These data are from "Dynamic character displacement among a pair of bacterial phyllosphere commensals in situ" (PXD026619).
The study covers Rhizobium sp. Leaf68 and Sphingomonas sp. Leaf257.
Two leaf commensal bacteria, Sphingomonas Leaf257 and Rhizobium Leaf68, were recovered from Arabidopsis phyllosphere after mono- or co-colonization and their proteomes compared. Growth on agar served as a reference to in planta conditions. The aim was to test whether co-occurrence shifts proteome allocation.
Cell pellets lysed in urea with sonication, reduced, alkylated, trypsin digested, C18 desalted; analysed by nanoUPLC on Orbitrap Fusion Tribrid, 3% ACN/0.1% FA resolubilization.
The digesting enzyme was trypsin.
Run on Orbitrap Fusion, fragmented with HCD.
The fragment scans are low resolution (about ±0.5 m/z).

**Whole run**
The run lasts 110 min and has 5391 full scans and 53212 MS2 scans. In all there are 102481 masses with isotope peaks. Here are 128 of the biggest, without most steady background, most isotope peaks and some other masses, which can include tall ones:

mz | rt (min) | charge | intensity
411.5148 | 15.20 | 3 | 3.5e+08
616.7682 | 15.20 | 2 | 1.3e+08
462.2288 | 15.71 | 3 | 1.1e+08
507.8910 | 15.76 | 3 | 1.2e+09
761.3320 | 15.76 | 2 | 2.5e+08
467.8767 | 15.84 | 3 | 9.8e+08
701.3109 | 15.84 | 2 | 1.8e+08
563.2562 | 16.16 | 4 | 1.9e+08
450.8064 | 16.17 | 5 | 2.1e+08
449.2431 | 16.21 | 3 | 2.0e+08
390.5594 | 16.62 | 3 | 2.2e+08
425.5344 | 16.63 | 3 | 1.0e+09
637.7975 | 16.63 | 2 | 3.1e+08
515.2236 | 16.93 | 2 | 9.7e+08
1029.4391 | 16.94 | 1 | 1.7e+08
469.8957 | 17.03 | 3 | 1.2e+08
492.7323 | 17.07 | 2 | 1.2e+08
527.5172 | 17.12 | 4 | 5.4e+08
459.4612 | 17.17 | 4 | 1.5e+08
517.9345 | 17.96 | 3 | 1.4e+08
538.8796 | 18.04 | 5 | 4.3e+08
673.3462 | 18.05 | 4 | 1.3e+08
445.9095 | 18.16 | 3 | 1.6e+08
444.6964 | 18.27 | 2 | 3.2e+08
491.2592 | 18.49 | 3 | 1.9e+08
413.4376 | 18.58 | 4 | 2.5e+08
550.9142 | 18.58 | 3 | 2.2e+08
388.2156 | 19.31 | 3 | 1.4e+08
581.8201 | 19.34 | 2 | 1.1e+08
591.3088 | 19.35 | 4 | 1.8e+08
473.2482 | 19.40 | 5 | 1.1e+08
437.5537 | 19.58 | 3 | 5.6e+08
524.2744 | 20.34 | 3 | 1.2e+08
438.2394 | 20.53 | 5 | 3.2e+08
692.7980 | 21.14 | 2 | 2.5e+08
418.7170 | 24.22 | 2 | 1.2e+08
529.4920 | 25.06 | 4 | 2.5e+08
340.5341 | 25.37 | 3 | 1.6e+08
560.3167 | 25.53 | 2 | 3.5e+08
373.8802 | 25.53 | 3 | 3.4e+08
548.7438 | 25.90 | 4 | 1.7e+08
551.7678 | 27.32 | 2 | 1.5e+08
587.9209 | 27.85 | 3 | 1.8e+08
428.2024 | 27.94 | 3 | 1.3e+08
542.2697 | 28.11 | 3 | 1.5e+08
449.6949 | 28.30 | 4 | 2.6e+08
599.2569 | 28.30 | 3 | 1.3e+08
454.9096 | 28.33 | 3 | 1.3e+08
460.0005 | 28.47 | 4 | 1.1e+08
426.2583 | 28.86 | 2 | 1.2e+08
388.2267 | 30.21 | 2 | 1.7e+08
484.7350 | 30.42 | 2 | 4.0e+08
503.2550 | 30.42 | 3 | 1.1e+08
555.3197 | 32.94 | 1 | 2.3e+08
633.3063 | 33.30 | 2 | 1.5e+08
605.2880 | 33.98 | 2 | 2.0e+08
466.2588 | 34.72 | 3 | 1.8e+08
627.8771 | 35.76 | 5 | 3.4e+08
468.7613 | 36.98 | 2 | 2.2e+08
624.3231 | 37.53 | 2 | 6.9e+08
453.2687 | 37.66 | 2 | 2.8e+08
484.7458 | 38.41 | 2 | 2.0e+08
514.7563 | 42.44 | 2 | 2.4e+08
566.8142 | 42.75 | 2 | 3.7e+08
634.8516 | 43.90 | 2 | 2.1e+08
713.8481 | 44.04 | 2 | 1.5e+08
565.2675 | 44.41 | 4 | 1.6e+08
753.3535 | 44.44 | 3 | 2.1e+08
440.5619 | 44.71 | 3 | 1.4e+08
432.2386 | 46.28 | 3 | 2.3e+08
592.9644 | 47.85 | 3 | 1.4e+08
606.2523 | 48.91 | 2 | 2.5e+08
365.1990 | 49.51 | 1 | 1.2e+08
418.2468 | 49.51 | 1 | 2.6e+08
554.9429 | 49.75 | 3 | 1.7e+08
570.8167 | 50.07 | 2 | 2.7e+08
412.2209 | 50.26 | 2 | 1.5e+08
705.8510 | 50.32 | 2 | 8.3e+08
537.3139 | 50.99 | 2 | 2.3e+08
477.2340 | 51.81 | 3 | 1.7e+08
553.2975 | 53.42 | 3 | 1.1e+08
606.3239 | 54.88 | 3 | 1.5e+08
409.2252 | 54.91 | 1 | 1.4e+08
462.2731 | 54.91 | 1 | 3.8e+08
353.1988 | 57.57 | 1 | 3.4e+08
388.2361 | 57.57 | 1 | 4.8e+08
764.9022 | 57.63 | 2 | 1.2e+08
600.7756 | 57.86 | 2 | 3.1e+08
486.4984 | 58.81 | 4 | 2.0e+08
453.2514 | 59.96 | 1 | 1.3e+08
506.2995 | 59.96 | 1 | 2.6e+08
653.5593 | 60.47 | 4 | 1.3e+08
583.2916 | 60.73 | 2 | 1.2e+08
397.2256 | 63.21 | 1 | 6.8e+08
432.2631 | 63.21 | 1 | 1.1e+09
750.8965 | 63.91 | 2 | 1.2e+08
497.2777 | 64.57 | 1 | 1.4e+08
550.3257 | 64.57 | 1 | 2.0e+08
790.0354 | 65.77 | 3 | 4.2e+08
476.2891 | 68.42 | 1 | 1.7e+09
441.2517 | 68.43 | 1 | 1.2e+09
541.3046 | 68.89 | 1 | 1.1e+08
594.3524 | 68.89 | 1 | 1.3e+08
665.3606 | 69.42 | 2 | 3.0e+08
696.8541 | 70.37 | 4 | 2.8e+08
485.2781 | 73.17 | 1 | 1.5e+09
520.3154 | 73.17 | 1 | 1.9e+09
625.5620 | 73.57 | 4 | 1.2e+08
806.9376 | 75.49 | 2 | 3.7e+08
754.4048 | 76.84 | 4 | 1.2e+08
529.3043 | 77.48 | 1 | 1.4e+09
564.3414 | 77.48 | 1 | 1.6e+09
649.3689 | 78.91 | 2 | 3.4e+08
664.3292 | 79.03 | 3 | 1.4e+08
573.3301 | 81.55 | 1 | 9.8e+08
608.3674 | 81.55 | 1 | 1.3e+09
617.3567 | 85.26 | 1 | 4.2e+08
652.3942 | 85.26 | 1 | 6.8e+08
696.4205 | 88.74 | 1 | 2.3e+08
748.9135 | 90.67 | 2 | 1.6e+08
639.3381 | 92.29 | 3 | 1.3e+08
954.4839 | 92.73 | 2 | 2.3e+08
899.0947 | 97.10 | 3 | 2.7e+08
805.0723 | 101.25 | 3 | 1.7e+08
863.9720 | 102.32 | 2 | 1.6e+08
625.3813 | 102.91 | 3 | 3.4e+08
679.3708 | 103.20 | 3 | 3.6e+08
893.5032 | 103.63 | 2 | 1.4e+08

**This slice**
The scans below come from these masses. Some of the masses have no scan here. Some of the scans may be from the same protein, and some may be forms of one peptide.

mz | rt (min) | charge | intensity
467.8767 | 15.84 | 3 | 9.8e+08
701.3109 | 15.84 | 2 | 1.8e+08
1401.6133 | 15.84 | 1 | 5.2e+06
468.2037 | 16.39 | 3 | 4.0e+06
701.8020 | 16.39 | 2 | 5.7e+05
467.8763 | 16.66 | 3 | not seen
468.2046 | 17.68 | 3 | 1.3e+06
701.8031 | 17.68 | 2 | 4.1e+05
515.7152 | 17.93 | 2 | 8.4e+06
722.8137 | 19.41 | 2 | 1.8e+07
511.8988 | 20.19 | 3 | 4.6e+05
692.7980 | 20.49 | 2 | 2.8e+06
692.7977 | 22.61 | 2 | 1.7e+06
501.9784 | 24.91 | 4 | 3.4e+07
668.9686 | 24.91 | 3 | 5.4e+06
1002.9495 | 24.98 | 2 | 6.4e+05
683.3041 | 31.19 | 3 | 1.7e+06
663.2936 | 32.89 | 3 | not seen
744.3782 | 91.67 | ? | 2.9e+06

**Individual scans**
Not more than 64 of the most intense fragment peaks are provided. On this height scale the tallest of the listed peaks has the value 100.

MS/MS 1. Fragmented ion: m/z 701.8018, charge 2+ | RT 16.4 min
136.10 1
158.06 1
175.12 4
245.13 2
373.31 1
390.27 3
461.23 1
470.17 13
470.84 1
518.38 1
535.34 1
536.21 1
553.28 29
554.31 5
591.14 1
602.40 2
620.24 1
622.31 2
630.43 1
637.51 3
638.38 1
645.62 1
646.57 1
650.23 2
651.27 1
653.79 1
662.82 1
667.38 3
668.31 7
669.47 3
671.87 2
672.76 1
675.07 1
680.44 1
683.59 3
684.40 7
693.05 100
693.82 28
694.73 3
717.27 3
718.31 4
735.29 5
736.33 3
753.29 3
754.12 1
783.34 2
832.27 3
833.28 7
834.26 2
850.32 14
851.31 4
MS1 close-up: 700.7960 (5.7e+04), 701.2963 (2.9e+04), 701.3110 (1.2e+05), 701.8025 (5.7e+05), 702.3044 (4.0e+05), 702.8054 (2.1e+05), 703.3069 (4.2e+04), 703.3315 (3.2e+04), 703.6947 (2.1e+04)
Fragment assignments:
y1	175.12
y4	390.27
y5	553.28
y6	668.31
y8++	470.17
b6	735.29
b7	850.32
b5-H2O	602.40
b6-H2O	717.27
b6-NH3	718.31
b7-H2O	832.27
b7-NH3	833.28
parent-H2O++	693.05
y5 isotope	554.31
y6 isotope	669.47
b7-NH3 isotope	834.26
b7 isotope	851.31
Peptide call: QGYDRDN[+0.9840]YGASR 99%
From: DUF2171 domain-containing protein (N4G62_07690, A0ABU5LPN5, Sphingomonas sanguinis)

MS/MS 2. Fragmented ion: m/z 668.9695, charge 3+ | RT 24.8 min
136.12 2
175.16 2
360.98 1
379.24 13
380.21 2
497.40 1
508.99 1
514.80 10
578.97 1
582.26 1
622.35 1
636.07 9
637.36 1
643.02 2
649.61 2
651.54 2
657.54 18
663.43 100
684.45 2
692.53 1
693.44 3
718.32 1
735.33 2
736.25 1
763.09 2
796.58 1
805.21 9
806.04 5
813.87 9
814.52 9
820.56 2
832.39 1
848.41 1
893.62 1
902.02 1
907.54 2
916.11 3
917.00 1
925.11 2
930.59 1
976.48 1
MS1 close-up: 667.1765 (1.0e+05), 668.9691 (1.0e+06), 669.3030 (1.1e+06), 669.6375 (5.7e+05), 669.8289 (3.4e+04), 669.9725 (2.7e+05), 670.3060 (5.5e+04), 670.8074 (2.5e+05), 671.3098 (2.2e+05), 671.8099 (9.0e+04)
Fragment assignments:
y3	379.24
y11++	636.07
y12++	693.44
y13+++	514.80
b6	735.33
b14++	813.87
b16++	916.11
b14-H2O++	805.21
parent-H2O+++	663.43
immonium Y	136.12
y3 isotope	380.21
b6 isotope	736.25
Peptide call: QGYDRDNYGASRQDFGR 90%
From: DUF2171 domain-containing protein (N4G62_07690, A0ABU5LPN5, Sphingomonas sanguinis)

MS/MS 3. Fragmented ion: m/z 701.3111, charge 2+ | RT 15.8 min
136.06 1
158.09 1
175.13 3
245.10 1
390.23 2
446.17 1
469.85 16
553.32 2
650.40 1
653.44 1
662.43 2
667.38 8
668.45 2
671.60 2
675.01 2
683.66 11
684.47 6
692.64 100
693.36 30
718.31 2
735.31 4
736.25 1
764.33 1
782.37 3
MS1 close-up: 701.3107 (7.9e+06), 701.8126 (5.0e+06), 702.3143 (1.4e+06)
Against scan 1, the neutral mass is about 0.98 Da lighter. The peaks in common include scan 1's b6, y1, y4, y5 and y8++.
Fragment assignments:
y1	175.13
y4	390.23
y5	553.32
y6	667.38
y7	782.37
y8++	469.85
b6	735.31
y7-H2O	764.33
b4-H2O	446.17
b6-NH3	718.31
parent-H2O++	692.64
immonium Y	136.06
y6 isotope	668.45
b6 isotope	736.25
Peptide call: QGYDRDNYGASR 99%
From: DUF2171 domain-containing protein (N4G62_07690, A0ABU5LPN5, Sphingomonas sanguinis)

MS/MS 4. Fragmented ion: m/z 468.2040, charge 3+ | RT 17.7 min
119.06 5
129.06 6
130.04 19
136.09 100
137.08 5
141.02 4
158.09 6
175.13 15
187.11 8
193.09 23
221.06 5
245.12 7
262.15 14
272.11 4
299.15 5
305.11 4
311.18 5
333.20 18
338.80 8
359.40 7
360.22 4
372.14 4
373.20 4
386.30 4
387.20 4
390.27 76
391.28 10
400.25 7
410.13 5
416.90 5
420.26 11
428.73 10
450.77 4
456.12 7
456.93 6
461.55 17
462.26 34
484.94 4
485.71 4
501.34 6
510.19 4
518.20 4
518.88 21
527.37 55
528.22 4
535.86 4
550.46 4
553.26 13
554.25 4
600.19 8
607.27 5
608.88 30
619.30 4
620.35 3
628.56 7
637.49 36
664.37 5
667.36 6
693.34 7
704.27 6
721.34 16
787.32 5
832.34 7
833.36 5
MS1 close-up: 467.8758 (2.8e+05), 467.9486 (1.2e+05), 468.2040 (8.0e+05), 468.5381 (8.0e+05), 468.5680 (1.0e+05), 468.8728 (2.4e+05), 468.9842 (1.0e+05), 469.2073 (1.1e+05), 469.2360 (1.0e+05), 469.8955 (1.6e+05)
The same neutral mass as scan 1, in a different charge state. A modification may sit on another residue here, which would move the fragments between the two sites. Recurring here: that scan's y1, y4 and y5.
Fragment assignments:
y1	175.13
y2	262.15
y3	333.20
y4	390.27
y5	553.26
y6	667.36
y9++	527.37
y10++	608.88
y11++	637.49
b2	187.11
b9++	535.86
y2-NH3	245.12
b7-H2O	832.34
parent-H2O+++	462.26
immonium Y	136.09
y4 isotope	391.28
y5 isotope	554.25
Peptide call: Q[+0.9840]GYDRDNYGASR 85% / something unlisted 15%
From: DUF2171 domain-containing protein (N4G62_07690, A0ABU5LPN5, Sphingomonas sanguinis)

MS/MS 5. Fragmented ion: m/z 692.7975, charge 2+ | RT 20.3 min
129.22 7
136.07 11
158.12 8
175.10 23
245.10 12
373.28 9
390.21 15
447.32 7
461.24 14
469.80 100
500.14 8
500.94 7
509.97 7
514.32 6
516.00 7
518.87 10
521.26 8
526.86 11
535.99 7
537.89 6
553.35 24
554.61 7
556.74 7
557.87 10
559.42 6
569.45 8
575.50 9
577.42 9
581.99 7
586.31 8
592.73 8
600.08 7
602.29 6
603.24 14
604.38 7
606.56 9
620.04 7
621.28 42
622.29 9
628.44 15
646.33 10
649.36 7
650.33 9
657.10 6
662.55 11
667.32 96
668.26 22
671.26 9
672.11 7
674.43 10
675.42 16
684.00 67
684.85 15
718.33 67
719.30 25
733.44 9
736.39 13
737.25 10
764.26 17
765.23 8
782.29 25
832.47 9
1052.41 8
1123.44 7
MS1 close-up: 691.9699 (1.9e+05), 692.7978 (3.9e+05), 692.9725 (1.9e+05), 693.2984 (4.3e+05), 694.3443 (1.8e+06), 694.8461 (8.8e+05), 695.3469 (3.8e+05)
Relative to scan 3, the neutral mass is about 17.03 Da lighter. Shared peaks include that scan's y1, y4, y5, y6, y7 and y8++. Moved by the same mass: that scan's b6 to 718.33.
Fragment assignments:
y1	175.10
y4	390.21
y5	553.35
y6	667.32
y7	782.29
y8++	469.80
b4	447.32
b5	603.24
b6	718.33
b7	832.47
b9	1052.41
b9++	526.86
b10	1123.44
y1-NH3	158.12
y2-NH3	245.10
y4-NH3	373.28
y6-H2O	649.36
y6-NH3	650.33
y11-H2O++	628.44
b5-NH3	586.31
parent-H2O++	684.00
immonium Y	136.07
b5 isotope	604.38
y6 isotope	668.26
b6 isotope	719.30
Peptide call: [-17.0265]-QGYDRDNYGASR 99%
From: DUF2171 domain-containing protein (N4G62_07690, A0ABU5LPN5, Sphingomonas sanguinis)

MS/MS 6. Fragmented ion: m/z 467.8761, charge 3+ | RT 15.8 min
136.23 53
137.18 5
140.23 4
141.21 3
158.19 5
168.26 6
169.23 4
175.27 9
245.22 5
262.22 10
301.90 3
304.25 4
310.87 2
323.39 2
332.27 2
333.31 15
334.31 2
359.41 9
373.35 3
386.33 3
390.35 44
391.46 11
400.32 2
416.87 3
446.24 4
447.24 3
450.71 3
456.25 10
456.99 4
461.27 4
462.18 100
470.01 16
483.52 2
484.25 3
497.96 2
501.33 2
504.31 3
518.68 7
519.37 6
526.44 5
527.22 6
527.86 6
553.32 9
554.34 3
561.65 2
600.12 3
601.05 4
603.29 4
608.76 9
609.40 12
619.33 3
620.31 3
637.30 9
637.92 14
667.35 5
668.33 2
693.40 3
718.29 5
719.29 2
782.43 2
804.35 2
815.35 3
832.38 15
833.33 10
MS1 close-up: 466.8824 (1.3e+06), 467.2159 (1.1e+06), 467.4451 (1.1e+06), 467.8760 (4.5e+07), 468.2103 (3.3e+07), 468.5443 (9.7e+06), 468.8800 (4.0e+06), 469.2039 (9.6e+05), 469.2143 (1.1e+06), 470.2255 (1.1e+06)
Same neutral mass as scan 3, at another charge and at about the same time. Recurring here: that scan's y1, y4, y5, y6, y7 and y8++.
Fragment assignments:
y1	175.27
y2	262.22
y3	333.31
y4	390.35
y5	553.32
y6	667.35
y7	782.43
y8++	470.01
y10++	608.76
y11++	637.30
y2-NH3	245.22
b4-H2O	446.24
b6-H2O++	359.41
b7-NH3	832.38
parent-H2O+++	462.18
immonium Y	136.23
y4 isotope	391.46
y5 isotope	554.34
y6 isotope	668.33
b7-NH3 isotope	833.33
Peptide call: QGYDRDNYGASR 99%
From: DUF2171 domain-containing protein (N4G62_07690, A0ABU5LPN5, Sphingomonas sanguinis)

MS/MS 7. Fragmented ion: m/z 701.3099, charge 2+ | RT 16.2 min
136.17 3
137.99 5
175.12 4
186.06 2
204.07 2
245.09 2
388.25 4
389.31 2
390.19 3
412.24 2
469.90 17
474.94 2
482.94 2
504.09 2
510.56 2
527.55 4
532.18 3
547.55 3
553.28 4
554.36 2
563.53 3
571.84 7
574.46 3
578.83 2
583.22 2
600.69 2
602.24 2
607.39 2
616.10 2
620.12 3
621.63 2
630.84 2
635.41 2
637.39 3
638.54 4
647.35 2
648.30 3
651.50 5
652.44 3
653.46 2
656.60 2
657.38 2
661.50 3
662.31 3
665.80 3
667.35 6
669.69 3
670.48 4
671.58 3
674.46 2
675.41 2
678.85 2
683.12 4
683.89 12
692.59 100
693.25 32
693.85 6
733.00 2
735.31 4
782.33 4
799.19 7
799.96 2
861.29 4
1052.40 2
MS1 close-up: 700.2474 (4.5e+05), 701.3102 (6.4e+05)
Same neutral mass as scan 6, at another charge and at about the same time. Shared peaks include scan 6's y1, y4, y5, y6, y7, y8++ and y11++.
Fragment assignments:
y1	175.12
y4	390.19
y5	553.28
y6	667.35
y7	782.33
y8++	469.90
y11++	637.39
b2	186.06
b6	735.31
y2-NH3	245.09
b5-H2O	602.24
parent-H2O++	692.59
parent-NH3++	693.25
immonium Y	136.17
Peptide call: QGYDRDNYGASR 99%
From: DUF2171 domain-containing protein (N4G62_07690, A0ABU5LPN5, Sphingomonas sanguinis)

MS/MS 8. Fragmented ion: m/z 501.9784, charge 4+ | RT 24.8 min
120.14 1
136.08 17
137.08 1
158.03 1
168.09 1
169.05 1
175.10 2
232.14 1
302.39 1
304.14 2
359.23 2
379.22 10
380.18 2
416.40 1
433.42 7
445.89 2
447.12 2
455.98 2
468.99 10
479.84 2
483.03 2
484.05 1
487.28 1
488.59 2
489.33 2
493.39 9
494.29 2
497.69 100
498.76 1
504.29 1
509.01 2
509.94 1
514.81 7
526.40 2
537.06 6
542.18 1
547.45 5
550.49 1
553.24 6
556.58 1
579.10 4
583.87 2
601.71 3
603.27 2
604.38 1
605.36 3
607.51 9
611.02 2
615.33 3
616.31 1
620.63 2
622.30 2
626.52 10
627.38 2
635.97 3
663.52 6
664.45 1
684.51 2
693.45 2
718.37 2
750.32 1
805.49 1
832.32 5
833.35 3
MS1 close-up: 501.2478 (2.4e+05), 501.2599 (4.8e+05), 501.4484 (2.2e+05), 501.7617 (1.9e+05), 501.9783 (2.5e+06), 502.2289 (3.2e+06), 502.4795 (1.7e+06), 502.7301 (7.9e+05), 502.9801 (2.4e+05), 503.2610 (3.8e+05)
Same neutral mass as scan 2, at another charge and at about the same time. Shared peaks include that scan's y3, y11++ and y13+++.
Fragment assignments:
y1	175.10
y3	379.22
y7++	433.42
y8++	468.99
y10++	579.10
y11++	635.97
y13+++	514.81
y15+++	607.51
y16+++	626.52
b6-NH3	718.37
b7-NH3	832.32
immonium Y	136.08
y3 isotope	380.18
b7-NH3 isotope	833.35
Peptide call: QGYDRDNYGASRQDFGR 99%
From: DUF2171 domain-containing protein (N4G62_07690, A0ABU5LPN5, Sphingomonas sanguinis)

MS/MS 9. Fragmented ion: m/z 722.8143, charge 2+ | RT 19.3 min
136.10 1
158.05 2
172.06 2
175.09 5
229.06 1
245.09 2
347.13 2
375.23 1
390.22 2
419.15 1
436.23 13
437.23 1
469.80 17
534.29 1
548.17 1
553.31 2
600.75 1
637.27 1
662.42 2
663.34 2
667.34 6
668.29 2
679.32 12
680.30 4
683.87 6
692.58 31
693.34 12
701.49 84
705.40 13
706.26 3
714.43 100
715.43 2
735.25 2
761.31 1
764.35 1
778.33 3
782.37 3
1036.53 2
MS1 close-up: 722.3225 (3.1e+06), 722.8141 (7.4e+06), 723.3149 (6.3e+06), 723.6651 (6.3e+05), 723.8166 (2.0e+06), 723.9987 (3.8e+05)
Compared with scan 3, the neutral mass is about 43.01 Da heavier. The peaks in common include that scan's y1, y4, y5, y6, y7 and y8++. Shifted by that mass: that scan's b6 to 778.33.
Fragment assignments:
y1	175.09
y4	390.22
y5	553.31
y6	667.34
y7	782.37
y8++	469.80
b1	172.06
b2	229.06
b5	663.34
b6	778.33
y7-H2O	764.35
immonium Y	136.10
y6 isotope	668.29
Peptide call: [+43.0058]-QGYDRDNYGASR 90%
From: DUF2171 domain-containing protein (N4G62_07690, A0ABU5LPN5, Sphingomonas sanguinis)

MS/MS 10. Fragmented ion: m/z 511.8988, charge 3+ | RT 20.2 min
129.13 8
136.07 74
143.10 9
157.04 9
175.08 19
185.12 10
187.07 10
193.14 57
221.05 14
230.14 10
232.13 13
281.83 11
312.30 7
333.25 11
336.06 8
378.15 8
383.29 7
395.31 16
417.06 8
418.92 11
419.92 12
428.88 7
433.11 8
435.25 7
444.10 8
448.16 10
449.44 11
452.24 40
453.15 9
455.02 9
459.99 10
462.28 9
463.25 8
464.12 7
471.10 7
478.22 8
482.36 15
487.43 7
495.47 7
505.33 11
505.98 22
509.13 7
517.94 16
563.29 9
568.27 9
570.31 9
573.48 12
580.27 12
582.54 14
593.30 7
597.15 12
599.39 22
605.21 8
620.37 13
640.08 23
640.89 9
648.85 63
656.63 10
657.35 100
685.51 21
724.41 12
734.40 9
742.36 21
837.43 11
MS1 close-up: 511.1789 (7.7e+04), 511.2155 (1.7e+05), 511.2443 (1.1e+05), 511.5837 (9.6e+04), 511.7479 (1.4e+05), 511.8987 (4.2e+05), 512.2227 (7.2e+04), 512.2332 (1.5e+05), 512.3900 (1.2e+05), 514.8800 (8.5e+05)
Fragment assignments:
y1	175.08
y2	232.13
y3	395.31
y4	452.24
y5	580.27
y10++	593.30
y12++	657.35
b2	221.05
b5	505.33
b6	620.37
b11++	570.31
y3-NH3	378.15
y4-NH3	435.25
y5-NH3	563.29
b7-H2O++	383.29
a2	193.14
immonium Y	136.07
y4 isotope	453.15
Peptide call: GYGARDYGNQGYGR 99%
From: DUF2171 domain-containing protein (N4G62_07690, A0ABU5LPN5, Sphingomonas sanguinis)

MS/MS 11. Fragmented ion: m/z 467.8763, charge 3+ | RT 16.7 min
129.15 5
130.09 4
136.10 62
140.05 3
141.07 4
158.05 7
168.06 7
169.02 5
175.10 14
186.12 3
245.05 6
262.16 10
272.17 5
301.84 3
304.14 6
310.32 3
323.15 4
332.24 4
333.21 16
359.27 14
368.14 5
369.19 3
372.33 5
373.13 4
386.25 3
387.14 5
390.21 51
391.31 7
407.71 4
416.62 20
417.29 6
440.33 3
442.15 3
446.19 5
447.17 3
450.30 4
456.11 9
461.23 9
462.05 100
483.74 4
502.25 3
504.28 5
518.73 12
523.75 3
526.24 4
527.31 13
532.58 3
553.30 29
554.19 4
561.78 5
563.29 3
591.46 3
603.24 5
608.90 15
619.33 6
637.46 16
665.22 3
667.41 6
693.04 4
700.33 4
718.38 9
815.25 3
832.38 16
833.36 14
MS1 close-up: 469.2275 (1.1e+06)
Same neutral mass as scan 3, in a different charge state. Shared peaks include scan 3's y1, y4, y5 and y6.
Fragment assignments:
y1	175.10
y2	262.16
y3	333.21
y4	390.21
y5	553.30
y6	667.41
y9++	527.31
y10++	608.90
y11++	637.46
b2	186.12
b6++	368.14
b2-H2O	168.06
b4-H2O	446.19
b5-NH3	603.24
b6-H2O++	359.27
b7-NH3	832.38
b7-H2O++ or b7-NH3++	416.62
y9-NH3++ or y9-H2O++	518.73
parent-H2O+++	462.05
immonium Y	136.10
y4 isotope	391.31
y5 isotope	554.19
Peptide call: QGYDRDNYGASR 99%
From: DUF2171 domain-containing protein (N4G62_07690, A0ABU5LPN5, Sphingomonas sanguinis)

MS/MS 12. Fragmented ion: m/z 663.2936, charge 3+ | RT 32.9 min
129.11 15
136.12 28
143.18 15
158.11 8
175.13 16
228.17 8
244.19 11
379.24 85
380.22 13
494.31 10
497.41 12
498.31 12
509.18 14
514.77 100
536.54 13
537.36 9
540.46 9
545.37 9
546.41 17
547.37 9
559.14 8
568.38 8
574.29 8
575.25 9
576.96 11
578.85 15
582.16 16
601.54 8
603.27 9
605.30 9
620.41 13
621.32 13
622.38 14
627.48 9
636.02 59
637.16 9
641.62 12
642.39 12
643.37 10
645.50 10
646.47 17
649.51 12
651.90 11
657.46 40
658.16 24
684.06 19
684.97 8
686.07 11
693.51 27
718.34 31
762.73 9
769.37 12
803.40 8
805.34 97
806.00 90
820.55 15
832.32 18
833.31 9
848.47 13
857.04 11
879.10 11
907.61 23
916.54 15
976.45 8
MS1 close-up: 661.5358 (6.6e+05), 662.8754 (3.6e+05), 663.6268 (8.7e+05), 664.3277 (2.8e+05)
Relative to scan 8, this peptide measures about 17.03 Da lighter. Recurring here: scan 8's y1, y3, y10++, y11++ and y13+++.
Fragment assignments:
y1	175.13
y3	379.24
y4	494.31
y5	622.38
y9++	497.41
y10++	578.85
y11++	636.02
y12++	693.51
y13+++	514.77
b5	603.27
b6	718.34
b7	832.32
b12++	684.06
b14++	805.34
b15++	879.10
b16++	907.61
y1-NH3	158.11
y7-NH3	848.47
y9-NH3	976.45
a5	575.25
y5-NH3 or b16+++	605.30
parent-H2O+++	657.46
immonium Y	136.12
y3 isotope	380.22
b7 isotope	833.31
Peptide call: [-17.0265]-QGYDRDNYGASRQDFGR 99%
From: DUF2171 domain-containing protein (N4G62_07690, A0ABU5LPN5, Sphingomonas sanguinis)

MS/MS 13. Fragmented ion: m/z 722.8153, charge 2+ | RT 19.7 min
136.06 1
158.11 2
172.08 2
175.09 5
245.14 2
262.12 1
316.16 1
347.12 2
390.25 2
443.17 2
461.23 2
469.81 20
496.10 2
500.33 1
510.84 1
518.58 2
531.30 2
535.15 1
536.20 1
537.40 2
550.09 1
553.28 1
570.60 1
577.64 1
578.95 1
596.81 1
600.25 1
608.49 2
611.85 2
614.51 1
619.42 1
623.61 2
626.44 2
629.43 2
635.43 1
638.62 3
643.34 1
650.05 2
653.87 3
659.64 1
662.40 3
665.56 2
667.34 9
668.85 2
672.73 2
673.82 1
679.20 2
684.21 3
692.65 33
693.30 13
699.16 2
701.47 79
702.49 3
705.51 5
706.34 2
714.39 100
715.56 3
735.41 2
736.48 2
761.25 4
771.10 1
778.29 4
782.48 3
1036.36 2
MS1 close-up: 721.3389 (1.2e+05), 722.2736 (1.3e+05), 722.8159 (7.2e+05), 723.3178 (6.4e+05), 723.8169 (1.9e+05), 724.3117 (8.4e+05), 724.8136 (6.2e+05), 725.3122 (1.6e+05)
The same precursor as scan 9 and at about the same time. The peaks in common include that scan's b6, y1, y4, y6, y7 and y8++.
Fragment assignments:
y1	175.09
y4	390.25
y6	667.34
y7	782.48
y8++	469.81
b6	778.29
b6-NH3	761.25
Peptide call: [+43.0058]-QGYDRDNYGASR 90%
From: DUF2171 domain-containing protein (N4G62_07690, A0ABU5LPN5, Sphingomonas sanguinis)

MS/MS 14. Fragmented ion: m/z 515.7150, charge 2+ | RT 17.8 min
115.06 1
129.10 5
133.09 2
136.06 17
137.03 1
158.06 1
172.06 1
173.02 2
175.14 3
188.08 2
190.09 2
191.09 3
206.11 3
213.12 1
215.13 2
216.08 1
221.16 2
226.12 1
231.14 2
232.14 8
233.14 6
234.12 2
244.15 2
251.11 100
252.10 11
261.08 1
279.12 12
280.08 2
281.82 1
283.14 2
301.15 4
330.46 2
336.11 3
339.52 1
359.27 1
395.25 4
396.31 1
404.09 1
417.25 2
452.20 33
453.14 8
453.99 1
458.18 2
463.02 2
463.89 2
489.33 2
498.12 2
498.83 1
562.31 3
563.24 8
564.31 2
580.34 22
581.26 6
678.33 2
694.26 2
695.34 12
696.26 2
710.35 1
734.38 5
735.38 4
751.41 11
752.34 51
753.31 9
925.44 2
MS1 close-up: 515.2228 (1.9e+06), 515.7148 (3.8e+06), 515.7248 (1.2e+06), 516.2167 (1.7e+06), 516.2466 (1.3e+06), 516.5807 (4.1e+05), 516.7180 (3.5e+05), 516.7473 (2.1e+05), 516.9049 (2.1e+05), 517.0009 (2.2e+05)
Relative to scan 10, this peptide measures about 503.26 Da lighter. Shared peaks include scan 10's y1, y2, y3, y4 and y5.
Fragment assignments:
y1	175.14
y2	232.14
y3	395.25
y4	452.20
y5	580.34
y6	695.34
y7	752.34
y8++	458.18
b2	279.12
b3	336.11
y5-NH3	563.24
y6-NH3	678.33
y7-H2O	734.38
a2	251.11
immonium Y	136.06
y3 isotope	396.31
y4 isotope	453.14
y5-NH3 isotope	564.31
y5 isotope	581.26
y6 isotope	696.26
y7 isotope	753.31
Peptide call: DYGN[+0.9840]QGYGR 80% / DYGNQ[+0.9840]GYGR 10%
From: DUF2171 domain-containing protein (N4G62_07690, A0ABU5LPN5, Sphingomonas sanguinis)

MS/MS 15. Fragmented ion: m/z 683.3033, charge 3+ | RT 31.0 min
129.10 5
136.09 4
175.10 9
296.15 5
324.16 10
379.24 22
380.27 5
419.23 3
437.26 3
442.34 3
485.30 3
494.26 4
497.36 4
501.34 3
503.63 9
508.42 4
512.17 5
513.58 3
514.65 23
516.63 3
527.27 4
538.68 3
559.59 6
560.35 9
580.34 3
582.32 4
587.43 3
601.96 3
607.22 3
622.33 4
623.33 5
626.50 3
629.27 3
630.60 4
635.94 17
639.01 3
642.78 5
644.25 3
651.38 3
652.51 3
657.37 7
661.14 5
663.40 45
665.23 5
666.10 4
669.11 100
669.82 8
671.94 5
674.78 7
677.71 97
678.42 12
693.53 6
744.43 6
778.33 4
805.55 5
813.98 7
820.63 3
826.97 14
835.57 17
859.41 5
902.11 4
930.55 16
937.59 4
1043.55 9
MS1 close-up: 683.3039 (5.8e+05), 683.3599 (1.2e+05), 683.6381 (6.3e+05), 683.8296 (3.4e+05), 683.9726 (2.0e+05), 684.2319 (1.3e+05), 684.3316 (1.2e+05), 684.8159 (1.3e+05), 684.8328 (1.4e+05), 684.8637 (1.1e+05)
Fragment assignments:
y1	175.10
y3	379.24
y4	494.26
y5	622.33
y9++	497.36
y12++	693.53
y13+++	514.65
b5	663.40
b14++	835.57
b16++	937.59
b11++ or y11++	635.94
parent-H2O+++	677.71
immonium Y	136.09
y3 isotope	380.27
Peptide call: [+43.0058]-QGYDRDNYGASRQDFGR 40% / something unlisted 60%
From: DUF2171 domain-containing protein (N4G62_07690, A0ABU5LPN5, Sphingomonas sanguinis), if the peptide is right

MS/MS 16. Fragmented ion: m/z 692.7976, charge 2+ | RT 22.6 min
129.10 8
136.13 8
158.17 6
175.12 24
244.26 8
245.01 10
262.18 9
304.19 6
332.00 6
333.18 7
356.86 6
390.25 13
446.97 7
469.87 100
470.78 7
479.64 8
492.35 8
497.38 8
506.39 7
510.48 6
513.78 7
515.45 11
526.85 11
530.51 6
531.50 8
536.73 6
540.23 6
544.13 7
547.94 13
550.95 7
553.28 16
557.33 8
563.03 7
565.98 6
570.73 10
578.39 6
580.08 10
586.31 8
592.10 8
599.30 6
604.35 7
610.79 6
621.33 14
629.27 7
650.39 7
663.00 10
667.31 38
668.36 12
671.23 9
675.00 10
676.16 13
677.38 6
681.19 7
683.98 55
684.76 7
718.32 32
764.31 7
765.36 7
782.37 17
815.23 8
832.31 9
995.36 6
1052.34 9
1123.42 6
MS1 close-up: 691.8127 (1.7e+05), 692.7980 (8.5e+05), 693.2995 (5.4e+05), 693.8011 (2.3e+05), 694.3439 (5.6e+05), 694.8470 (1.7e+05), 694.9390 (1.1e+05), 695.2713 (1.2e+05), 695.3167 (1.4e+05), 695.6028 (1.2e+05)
Same precursor as scan 5, but 2 min later. Recurring here: scan 5's b9++, b10, y1, y4, y5, y6, y7 and y8++.
Fragment assignments:
y1	175.12
y2	262.18
y3	333.18
y4	390.25
y5	553.28
y6	667.31
y7	782.37
y8++	469.87
b3	332.00
b6	718.32
b7	832.31
b8	995.36
b9	1052.34
b9++	526.85
b10	1123.42
y1-NH3	158.17
y6-NH3	650.39
y7-H2O	764.31
b5-NH3	586.31
b7-NH3	815.23
a3	304.19
parent-H2O++	683.98
immonium Y	136.13
y6 isotope	668.36
Peptide call: [-17.0265]-QGYDRDNYGASR 99%
From: DUF2171 domain-containing protein (N4G62_07690, A0ABU5LPN5, Sphingomonas sanguinis)

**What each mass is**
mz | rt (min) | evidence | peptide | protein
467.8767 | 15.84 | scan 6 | QGYDRDNYGASR | DUF2171 domain-containing protein (A0ABU5LPN5)
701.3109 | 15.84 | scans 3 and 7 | QGYDRDNYGASR | DUF2171 domain-containing protein (A0ABU5LPN5)
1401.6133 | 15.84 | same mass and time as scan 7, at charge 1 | QGYDRDNYGASR | DUF2171 domain-containing protein (A0ABU5LPN5)
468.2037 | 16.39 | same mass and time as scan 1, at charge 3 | QGYDRDN[+0.9840]YGASR | DUF2171 domain-containing protein (A0ABU5LPN5)
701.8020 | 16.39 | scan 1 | QGYDRDN[+0.9840]YGASR | DUF2171 domain-containing protein (A0ABU5LPN5)
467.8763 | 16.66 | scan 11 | QGYDRDNYGASR | DUF2171 domain-containing protein (A0ABU5LPN5)
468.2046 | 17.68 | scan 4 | Q[+0.9840]GYDRDNYGASR | DUF2171 domain-containing protein (A0ABU5LPN5)
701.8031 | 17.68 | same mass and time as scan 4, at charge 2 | Q[+0.9840]GYDRDNYGASR | DUF2171 domain-containing protein (A0ABU5LPN5)
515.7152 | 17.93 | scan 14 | DYGN[+0.9840]QGYGR (site uncertain) | DUF2171 domain-containing protein (A0ABU5LPN5)
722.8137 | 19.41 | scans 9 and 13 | [+43.0058]-QGYDRDNYGASR | DUF2171 domain-containing protein (A0ABU5LPN5)
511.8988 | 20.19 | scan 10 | GYGARDYGNQGYGR | DUF2171 domain-containing protein (A0ABU5LPN5)
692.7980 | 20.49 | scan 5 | [-17.0265]-QGYDRDNYGASR | DUF2171 domain-containing protein (A0ABU5LPN5)
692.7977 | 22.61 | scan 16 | [-17.0265]-QGYDRDNYGASR | DUF2171 domain-containing protein (A0ABU5LPN5)
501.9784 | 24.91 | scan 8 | QGYDRDNYGASRQDFGR | DUF2171 domain-containing protein (A0ABU5LPN5)
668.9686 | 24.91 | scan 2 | QGYDRDNYGASRQDFGR | DUF2171 domain-containing protein (A0ABU5LPN5)
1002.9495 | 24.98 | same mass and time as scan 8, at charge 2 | QGYDRDNYGASRQDFGR | DUF2171 domain-containing protein (A0ABU5LPN5)
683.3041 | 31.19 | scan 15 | [+43.0058]-QGYDRDNYGASRQDFGR (only a guess) | DUF2171 domain-containing protein (A0ABU5LPN5), if the peptide is right
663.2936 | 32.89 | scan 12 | [-17.0265]-QGYDRDNYGASRQDFGR | DUF2171 domain-containing protein (A0ABU5LPN5)
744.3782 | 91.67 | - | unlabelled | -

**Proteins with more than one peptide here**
- Scans 1, 2, 3, 4, 5, 6, 7, 8, 9, 10, 11, 12, 13, 14 and 16: 4 peptides of DUF2171 domain-containing protein (N4G62_07690, A0ABU5LPN5, Sphingomonas sanguinis). These scans cover residues 61-91 of its 433 residues. Scan 15 may belong here too.